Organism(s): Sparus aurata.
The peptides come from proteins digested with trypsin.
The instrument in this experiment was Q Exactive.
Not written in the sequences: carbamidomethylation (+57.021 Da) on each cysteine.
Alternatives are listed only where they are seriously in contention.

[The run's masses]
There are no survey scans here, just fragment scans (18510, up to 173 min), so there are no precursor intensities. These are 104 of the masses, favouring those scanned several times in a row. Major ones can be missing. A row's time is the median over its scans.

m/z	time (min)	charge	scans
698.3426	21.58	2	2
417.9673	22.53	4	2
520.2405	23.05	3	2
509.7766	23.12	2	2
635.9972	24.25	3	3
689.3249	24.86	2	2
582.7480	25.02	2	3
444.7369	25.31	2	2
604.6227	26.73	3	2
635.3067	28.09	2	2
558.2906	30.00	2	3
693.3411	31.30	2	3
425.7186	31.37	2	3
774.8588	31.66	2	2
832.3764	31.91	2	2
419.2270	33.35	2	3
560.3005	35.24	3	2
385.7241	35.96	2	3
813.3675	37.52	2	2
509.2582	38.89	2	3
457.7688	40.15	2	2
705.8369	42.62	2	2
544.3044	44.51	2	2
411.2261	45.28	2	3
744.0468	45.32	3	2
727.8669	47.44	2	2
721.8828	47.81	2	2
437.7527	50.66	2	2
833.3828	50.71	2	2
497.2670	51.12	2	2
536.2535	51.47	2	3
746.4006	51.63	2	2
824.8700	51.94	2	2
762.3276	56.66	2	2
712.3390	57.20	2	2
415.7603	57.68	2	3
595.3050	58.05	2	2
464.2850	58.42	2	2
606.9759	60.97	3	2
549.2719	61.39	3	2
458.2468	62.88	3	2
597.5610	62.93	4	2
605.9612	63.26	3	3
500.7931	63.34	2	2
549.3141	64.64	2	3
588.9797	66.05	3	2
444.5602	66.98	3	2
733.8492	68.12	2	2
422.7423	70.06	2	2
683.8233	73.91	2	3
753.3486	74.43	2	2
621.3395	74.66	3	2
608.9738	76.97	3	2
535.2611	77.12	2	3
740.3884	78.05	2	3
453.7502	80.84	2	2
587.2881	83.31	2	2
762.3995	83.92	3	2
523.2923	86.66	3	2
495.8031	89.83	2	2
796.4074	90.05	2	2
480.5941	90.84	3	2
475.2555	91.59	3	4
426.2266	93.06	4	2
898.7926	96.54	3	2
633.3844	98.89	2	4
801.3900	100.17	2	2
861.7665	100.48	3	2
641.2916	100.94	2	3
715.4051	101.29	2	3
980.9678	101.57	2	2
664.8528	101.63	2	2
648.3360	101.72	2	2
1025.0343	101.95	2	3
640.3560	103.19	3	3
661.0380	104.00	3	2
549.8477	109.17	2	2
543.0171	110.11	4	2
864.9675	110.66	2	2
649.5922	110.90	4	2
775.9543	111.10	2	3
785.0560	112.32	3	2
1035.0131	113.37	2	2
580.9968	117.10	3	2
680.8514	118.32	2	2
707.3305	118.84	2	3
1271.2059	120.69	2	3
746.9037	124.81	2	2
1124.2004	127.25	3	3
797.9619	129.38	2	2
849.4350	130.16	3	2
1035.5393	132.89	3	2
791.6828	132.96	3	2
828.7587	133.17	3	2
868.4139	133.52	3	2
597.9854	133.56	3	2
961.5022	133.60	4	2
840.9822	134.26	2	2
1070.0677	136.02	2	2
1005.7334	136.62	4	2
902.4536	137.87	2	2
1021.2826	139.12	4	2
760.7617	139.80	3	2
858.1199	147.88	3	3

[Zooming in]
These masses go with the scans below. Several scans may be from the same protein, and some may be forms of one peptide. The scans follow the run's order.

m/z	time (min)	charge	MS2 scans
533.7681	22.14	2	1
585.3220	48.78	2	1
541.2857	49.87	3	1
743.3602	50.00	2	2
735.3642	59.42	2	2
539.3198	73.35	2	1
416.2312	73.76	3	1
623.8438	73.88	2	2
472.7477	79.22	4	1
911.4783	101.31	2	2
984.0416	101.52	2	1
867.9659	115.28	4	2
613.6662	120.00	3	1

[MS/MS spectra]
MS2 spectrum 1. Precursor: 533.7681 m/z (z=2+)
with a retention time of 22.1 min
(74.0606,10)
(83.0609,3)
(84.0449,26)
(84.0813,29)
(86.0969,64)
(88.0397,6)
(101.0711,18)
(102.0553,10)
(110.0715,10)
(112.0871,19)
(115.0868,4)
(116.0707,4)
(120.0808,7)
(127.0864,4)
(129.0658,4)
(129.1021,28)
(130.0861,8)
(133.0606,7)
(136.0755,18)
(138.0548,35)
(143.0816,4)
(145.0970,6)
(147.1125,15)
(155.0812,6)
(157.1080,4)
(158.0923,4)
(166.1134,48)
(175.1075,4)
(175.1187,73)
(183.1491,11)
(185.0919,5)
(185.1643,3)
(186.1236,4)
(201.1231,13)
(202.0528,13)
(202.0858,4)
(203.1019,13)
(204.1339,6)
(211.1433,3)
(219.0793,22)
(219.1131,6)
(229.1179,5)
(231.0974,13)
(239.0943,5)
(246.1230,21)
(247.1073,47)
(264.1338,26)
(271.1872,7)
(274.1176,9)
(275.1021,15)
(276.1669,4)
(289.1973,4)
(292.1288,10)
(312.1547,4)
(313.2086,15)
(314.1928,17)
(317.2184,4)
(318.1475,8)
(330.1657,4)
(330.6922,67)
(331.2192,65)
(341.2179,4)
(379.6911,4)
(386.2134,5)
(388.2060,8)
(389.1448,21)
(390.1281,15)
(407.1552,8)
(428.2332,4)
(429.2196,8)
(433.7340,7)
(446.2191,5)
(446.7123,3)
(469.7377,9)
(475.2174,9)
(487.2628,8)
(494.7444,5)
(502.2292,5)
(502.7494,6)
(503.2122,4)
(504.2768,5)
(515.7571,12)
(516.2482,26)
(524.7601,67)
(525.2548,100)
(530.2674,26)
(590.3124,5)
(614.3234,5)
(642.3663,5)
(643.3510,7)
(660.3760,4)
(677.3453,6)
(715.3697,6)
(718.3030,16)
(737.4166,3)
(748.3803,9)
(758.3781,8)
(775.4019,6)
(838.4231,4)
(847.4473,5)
Peak annotations: y1 +R (175.1187) | y2 +R (331.2192) | y5 +ITD (660.3760) | y5++ (330.6922) | y6 +D (775.4019) | y6++ (388.2060) | y7++ +Y (469.7377) | b2 +QY (292.1288) | b3 +D (407.1552) | b7++ (446.7123) | y1-H2O (157.1080) | y1-NH3 (158.0923) | y2-H2O (313.2086) | y2-NH3 (314.1928) | y3-H2O (428.2332) | y3-NH3 (429.2196) | y4-NH3 (530.2674) | y5-H2O (642.3663) | y5-NH3 (643.3510) | y6-NH3 (758.3781) | y6-NH3++ (379.6911) | b2-H2O (274.1176) | b2-NH3 (275.1021) | b3-H2O (389.1448) | b3-NH3 (390.1281) | b4-H2O (502.2292) | b4-NH3 (503.2122) | b6-H2O (718.3030) | a1 (101.0711) | a2 (264.1338) | p-H2O++ (524.7601) | p-NH3++ (525.2548) | int DI-CO (201.1231) | int DI (229.1179) | int DIT-H2O (312.1547) | int DIT (330.1657) | imm. T (74.0606) | imm. Q-NH3 (84.0449) | imm. L/I (86.0969) | imm. D (88.0397) | imm. R-NH3 (112.0871) | imm. Y (136.0755)
Candidate: QYDITDRR 0.95
Source protein: Methanethiol oxidase (SELENBP1, A0A671U4Y0)

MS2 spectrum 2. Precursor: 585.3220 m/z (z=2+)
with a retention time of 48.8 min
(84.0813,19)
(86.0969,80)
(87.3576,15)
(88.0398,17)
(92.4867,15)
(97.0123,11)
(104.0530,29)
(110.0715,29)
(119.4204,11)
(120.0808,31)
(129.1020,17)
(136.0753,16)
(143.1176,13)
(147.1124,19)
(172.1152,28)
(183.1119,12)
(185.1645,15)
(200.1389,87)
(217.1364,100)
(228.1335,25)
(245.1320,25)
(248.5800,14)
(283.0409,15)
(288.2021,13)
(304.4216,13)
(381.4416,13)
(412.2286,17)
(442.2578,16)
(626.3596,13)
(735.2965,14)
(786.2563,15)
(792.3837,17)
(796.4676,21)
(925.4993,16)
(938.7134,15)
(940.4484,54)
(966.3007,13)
Peak annotations: y1 +K (147.1124) | y3 +HQ (412.2286) | y5 +TL (626.3596) | y7 +GL (796.4676) | y8 +E (925.4993) | b2 +ML (245.1320) | y1-H2O (129.1020) | a2 (217.1364) | imm. K-NH3 (84.0813) | imm. L/I (86.0969) | imm. M (104.0530) | imm. H (110.0715)
Candidate: MLEGLTLHQK 0.99
Source protein: a variant or close relative of Glutathione S-transferase rho (LOC115579343, A0A671U158)

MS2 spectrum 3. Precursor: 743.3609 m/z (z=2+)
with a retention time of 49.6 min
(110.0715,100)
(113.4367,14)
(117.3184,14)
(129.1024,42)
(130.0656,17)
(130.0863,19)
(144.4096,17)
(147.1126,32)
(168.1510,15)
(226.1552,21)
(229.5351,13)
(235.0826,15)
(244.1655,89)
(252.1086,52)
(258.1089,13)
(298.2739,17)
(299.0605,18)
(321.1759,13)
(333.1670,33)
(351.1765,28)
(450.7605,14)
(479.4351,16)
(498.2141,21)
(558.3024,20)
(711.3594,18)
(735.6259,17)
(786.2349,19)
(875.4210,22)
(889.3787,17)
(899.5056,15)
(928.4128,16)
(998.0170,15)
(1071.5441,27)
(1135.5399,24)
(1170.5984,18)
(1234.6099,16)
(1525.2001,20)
Peak annotations: y1 +K (147.1126) | y2 +P (244.1655) | y5 +WGA (558.3024) | y8 +STE (875.4210) | y10 +M[+15.9949]I (1135.5399) | y11 +V (1234.6099) | b2 +HN (252.1086) | b3 +V (351.1765) | b4 +M[+15.9949] (498.2141) | b8 (928.4128) | y1-H2O (129.1024) | y1-NH3 (130.0863) | y2-H2O (226.1552) | y10-CH4SO (1071.5441) | b2-NH3 (235.0826) | b3-H2O (333.1670) | p-CH4SO++ (711.3594) | imm. H (110.0715)
Candidate: HNVM[+15.9949]ISTEWGAPK 0.99
Source protein: Methanethiol oxidase (SELENBP1, A0A671U4Y0)

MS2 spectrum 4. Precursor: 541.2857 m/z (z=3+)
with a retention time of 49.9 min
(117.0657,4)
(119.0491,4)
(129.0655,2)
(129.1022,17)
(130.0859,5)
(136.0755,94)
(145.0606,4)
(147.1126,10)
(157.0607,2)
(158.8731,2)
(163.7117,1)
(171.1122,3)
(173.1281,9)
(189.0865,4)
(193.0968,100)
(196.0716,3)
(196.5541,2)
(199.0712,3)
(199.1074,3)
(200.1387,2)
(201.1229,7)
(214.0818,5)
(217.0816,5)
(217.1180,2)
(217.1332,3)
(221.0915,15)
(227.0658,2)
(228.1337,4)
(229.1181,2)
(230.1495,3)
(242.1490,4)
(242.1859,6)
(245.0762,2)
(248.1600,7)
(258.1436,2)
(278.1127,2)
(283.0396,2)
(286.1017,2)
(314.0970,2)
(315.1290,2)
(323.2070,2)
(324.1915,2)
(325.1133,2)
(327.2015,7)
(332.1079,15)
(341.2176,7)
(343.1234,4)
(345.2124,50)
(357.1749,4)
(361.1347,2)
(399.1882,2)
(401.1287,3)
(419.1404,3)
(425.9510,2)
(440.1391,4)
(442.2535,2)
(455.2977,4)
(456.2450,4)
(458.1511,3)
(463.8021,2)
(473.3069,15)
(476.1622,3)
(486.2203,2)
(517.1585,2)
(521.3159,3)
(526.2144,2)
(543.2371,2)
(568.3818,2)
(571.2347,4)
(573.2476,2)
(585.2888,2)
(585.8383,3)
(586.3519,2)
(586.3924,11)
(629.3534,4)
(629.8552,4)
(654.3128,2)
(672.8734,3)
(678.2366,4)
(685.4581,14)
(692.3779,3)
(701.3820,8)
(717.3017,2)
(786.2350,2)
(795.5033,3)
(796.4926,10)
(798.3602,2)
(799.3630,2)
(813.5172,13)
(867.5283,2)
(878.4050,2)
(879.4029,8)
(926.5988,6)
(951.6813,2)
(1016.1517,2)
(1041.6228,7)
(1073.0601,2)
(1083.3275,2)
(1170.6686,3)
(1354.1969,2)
Peak annotations: y1 +K (147.1126) | y2 +T (248.1600) | y3 +P (345.2124) | y4 +K (473.3069) | y5 +L (586.3924) | y6 +V (685.4581) | y7 +Q (813.5172) | y8 +I (926.5988) | y8++ (463.8021) | y9 +D (1041.6228) | y9++ (521.3159) | y10 +E (1170.6686) | y10++ (585.8383) | y11++ +S (629.3534) | y12++ +S (672.8734) | y13++ +G (701.3820) | b2 +GY (221.0915) | b3 +G (278.1127) | y1-H2O (129.1022) | y1-NH3 (130.0859) | y2-H2O (230.1495) | y3-H2O (327.2015) | y4-H2O (455.2977) | y5-H2O (568.3818) | y7-H2O (795.5033) | y7-NH3 (796.4926) | y13-H2O++ (692.3779) | b7-H2O (678.2366) | a2 (193.0968) | int GS-CO (117.0657) | int GS (145.0606) | int PT-CO (171.1122) | int SE-CO (189.0865) | int SE-H2O (199.0712) | int PT (199.1074) | int QV-CO (200.1387) | int DI-CO (201.1229) | int SE (217.0816) | int ED-H2O (227.0658) | int QV (228.1337) | int DI (229.1181) | int IQ (242.1490) | int LK (242.1859) | int ED (245.0762) | int SED-H2O (314.0970) | int SED (332.1079) | int IQV (341.2176) | int DIQ (357.1749) | int GSSE (361.1347) | int SSED (419.1404) | int DIQV (456.2450) | int EDIQ (486.2203) | imm. Y (136.0755) | y11++ M+1 (629.8552)
Candidate: GYGSSEDIQVLKPTK 0.99
Source protein: chymotrypsin (Q4QY74)

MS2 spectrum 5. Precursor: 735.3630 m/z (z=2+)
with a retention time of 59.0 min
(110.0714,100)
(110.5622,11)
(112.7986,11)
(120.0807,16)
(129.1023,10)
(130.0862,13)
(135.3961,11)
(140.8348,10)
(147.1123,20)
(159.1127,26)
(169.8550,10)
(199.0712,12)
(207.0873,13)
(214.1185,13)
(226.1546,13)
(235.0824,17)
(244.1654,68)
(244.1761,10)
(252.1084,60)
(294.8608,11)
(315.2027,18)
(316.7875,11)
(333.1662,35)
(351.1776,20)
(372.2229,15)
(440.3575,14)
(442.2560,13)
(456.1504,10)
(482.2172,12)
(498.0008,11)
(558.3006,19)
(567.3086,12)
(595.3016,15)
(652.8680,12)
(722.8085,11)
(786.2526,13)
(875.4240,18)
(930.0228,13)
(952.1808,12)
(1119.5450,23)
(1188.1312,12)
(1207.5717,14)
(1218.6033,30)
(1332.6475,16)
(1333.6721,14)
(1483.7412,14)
Compared with scan 3, the neutral mass is about 16.00 Da lighter. Recurring here: scan 3's b2, b3, y1, y2, y5 and y8. Shifted by that mass: scan 3's b4 to 482.2172, y10 to 1119.5450, y11 to 1218.6033.
Peak annotations: y1 +K (147.1123) | y2 +P (244.1654) | y3 +A (315.2027) | y4 +G (372.2229) | y5 +W (558.3006) | y8 +STE (875.4240) | y10 +MI (1119.5450) | y11 +V (1218.6033) | y12 +N (1332.6475) | b2 +HN (252.1084) | b3 +V (351.1776) | b4 +M (482.2172) | b5 +I (595.3016) | y1-H2O (129.1023) | y1-NH3 (130.0862) | y2-H2O (226.1546) | b2-NH3 (235.0824) | b3-H2O (333.1662) | a5 (567.3086) | int NV (214.1185) | imm. H (110.0714)
Candidate: HNVMISTEWGAPK 0.99
Source protein: Methanethiol oxidase (SELENBP1, A0A671U4Y0)

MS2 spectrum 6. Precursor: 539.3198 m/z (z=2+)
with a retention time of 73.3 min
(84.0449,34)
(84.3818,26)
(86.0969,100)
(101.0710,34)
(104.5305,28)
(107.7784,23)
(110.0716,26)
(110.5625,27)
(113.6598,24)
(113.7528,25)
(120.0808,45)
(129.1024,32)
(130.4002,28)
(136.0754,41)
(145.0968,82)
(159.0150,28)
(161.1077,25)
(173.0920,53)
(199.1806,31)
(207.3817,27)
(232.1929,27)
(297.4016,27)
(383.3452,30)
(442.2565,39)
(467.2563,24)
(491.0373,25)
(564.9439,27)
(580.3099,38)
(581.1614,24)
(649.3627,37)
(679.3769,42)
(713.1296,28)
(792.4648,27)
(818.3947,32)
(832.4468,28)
Peak annotations: y5 (580.3099) | y6 +V (679.3769) | y7 +L (792.4648) | b2 +TA (173.0920) | y1-H2O (129.1024) | a2 (145.0968) | imm. Q-NH3 (84.0449) | imm. L/I (86.0969) | imm. Q (101.0710) | imm. F (120.0808)
Candidate: TALLVTQGFK 0.90
Source protein: 5-oxoprolinase, ATP-hydrolysing (OPLAH, A0A671WEW8)

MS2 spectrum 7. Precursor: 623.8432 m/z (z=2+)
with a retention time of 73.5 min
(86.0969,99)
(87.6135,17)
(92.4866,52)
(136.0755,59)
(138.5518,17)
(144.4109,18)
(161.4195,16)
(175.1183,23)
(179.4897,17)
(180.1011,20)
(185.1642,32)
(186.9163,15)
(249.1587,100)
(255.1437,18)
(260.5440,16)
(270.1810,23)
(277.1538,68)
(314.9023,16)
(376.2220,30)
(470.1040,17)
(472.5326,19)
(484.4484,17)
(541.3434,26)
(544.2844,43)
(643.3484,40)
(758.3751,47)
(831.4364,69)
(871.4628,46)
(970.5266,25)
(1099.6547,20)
Peak annotations: y1 +R (175.1183) | y5 (544.2844) | y6 +V (643.3484) | y7 +D (758.3751) | y8 +I (871.4628) | y9 +V (970.5266) | b2 +IY (277.1538) | b3 +V (376.2220) | y2-NH3 (255.1437) | a2 (249.1587) | imm. L/I (86.0969) | imm. Y (136.0755)
Candidate: IYVIDVGTNPR 0.99
Source protein: Methanethiol oxidase (SELENBP1, A0A671U4Y0)

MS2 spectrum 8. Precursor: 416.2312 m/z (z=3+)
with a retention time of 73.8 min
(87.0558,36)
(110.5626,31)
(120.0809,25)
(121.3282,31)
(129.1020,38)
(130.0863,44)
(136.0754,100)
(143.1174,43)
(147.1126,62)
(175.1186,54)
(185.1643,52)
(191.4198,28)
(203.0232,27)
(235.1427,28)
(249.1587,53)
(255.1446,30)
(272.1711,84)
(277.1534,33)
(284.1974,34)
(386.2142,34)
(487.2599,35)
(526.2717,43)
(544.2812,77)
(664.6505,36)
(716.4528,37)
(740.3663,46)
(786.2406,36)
The same neutral mass as scan 7, in a different charge state and at about the same time. Recurring here: that scan's b2, y1 and y5.
Peak annotations: y1 +R (175.1186) | y2 +P (272.1711) | y3 +N (386.2142) | y4 +T (487.2599) | y5 +G (544.2812) | b2 +IY (277.1534) | y2-NH3 (255.1446) | y5-H2O (526.2717) | y7-H2O (740.3663) | a2 (249.1587) | imm. N (87.0558) | imm. Y (136.0754)
Candidate: IYVIDVGTNPR 0.99
Source protein: Methanethiol oxidase (SELENBP1, A0A671U4Y0)

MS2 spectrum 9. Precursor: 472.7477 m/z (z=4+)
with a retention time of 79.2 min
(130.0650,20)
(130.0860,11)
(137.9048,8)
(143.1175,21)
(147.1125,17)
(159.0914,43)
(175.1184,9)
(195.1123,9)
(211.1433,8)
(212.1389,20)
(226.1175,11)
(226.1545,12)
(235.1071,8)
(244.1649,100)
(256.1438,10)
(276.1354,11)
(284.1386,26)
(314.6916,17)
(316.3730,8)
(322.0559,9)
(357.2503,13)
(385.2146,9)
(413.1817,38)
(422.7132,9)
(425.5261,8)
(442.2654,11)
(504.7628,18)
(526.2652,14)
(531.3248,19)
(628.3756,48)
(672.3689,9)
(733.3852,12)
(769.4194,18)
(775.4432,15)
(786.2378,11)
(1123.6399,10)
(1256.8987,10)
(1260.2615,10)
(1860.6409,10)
Peak annotations: y1 +K (147.1125) | y2 +P (244.1649) | y3 +I (357.2503) | y5 +WE (672.3689) | y6 +P (769.4194) | y6++ (385.2146) | b2 +KM[+15.9949] (276.1354) | b7++ (422.7132) | y1-NH3 (130.0860) | y2-H2O (226.1545) | b2-CH4SO (212.1389) | int PWE (413.1817) | int PWEI (526.2652) | imm. W (159.0914)
Candidate: KM[+15.9949]PLKDDFQPWEIPK 0.99
Source protein: Ependymin-2-like (LOC115590600, A0A671U347)

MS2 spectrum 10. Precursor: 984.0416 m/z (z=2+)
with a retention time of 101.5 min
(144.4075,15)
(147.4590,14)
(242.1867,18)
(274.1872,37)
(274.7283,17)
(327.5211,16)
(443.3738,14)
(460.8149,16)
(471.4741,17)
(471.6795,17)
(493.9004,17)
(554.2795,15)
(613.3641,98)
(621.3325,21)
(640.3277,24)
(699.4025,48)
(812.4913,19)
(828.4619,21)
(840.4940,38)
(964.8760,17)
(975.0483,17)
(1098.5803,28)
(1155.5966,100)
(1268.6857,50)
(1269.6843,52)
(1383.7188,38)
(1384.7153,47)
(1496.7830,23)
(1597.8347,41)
Peak annotations: y2 +VR (274.1872) | y5 +PLE (613.3641) | y8 +GGI (840.4940) | y10 +EE (1098.5803) | y11 +G (1155.5966) | y12 +L (1268.6857) | y13 +D (1383.7188) | y14 +L (1496.7830) | y15 +T (1597.8347) | b2 +KL (242.1867) | b6 (699.4025) | b7 +L (812.4913) | b12++ (621.3325) | p-H2O++ (975.0483) | y12 M+1 (1269.6843) | y13 M+1 (1384.7153)
Candidate: KLQTLDLGEEGGIPLEVR 0.99
Source protein: Methanethiol oxidase (SELENBP1, A0A671U4Y0)

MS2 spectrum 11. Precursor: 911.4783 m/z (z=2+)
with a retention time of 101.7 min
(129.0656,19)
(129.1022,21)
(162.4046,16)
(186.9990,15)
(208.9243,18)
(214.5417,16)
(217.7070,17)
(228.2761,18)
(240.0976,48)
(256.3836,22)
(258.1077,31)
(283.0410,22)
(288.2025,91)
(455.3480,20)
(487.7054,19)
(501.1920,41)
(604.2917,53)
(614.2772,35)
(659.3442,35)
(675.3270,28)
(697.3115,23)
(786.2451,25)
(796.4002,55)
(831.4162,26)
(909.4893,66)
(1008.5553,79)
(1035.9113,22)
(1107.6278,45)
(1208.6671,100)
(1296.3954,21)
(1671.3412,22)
Peak annotations: y2 +LR (288.2025) | y6 (659.3442) | y7 +H (796.4002) | y8 +L (909.4893) | y9 +V (1008.5553) | y10 +V (1107.6278) | y11 +T (1208.6671) | b2 +[+42.0106]-SQ (258.1077) | b4 +EN (501.1920) | b5 +L (614.2772) | b2-H2O (240.0976) | b6-H2O (697.3115)
Candidate: [+42.0106]-SQENLTVVLHAQGDLR 0.99
Source protein: Sorbitol dehydrogenase (SORD, A0A671VAM2)

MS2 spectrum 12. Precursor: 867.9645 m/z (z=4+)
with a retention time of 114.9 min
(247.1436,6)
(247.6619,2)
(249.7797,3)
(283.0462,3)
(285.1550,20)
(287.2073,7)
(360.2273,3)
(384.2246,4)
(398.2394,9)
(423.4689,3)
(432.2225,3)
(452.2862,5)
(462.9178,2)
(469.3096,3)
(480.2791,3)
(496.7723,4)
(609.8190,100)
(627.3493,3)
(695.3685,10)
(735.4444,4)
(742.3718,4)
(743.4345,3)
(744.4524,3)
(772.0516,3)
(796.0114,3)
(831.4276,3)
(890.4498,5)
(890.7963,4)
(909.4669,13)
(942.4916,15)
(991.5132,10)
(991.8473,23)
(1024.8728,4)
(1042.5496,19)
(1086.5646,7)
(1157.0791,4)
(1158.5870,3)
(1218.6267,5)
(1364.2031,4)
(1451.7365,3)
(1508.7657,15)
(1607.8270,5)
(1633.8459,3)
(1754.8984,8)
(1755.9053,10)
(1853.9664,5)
Peak annotations: y8++ (496.7723) | y10 +PE (1218.6267) | y10++ (609.8190) | y18++ (1042.5496) | y18+++ (695.3685) | y20++ +ND (1157.0791) | y24+++ (890.4498) | y25+++ +G (909.4669) | y26+++ +V (942.4916) | y27+++ +F (991.5132) | b4 (398.2394) | b7 +VFV (743.4345) | b5-NH3 (480.2791) | b6-NH3 (627.3493) | int VF (247.1436) | int VGQ (285.1550) | int VGQV (384.2246) | int GQVF (432.2225) | y27+++ M+1 (991.8473)
Candidate: LVGQVFVGGSVINDGPVRVLEDPENQPQPRPR 0.90
Source protein: Methanethiol oxidase (SELENBP1, A0A671U4Y0)

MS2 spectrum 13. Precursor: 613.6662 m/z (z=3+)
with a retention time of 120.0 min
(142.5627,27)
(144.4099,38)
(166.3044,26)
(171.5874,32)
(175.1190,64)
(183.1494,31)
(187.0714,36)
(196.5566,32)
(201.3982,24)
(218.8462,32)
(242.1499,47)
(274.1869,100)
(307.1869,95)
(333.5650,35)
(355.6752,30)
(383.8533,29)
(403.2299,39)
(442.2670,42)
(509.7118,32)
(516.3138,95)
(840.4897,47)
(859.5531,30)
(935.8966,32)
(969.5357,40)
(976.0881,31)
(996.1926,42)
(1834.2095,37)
Peak annotations: y1 +R (175.1190) | y2 +V (274.1869) | y3 +E (403.2299) | y4 +L (516.3138) | y5++ +P (307.1869) | y8 +GGI (840.4897) | y9 +E (969.5357) | b2 +LQ (242.1499) | int GE (187.0714)
Candidate: LQTLDLGEEGGIPLEVR 0.99
Source protein: Methanethiol oxidase (SELENBP1, A0A671U4Y0)

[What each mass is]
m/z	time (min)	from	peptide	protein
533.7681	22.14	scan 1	QYDITDRR	SELENBP1
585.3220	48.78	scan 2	MLEGLTLHQK	a variant or close relative of Glutathione S-transferase rho (A0A671U158)
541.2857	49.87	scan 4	GYGSSEDIQVLKPTK	chymotrypsin (Q4QY74)
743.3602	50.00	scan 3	HNVM[+15.9949]ISTEWGAPK	SELENBP1
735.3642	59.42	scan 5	HNVMISTEWGAPK	SELENBP1
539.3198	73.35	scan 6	TALLVTQGFK	OPLAH
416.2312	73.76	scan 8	IYVIDVGTNPR	SELENBP1
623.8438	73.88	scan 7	IYVIDVGTNPR	SELENBP1
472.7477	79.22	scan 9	KM[+15.9949]PLKDDFQPWEIPK	Ependymin-2-like (A0A671U347)
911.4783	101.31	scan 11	[+42.0106]-SQENLTVVLHAQGDLR	SORD
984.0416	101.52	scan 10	KLQTLDLGEEGGIPLEVR	SELENBP1
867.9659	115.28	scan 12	LVGQVFVGGSVINDGPVRVLEDPENQPQPRPR	SELENBP1
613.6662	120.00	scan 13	LQTLDLGEEGGIPLEVR	SELENBP1

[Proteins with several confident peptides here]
- Scans 1, 3, 5, 7, 8, 10, 12 and 13: 6 peptides of Methanethiol oxidase (SELENBP1, A0A671U4Y0). These scans cover residues 104-114, 196-208, 238-255, 322-329 and 333-364 of its 460 residues.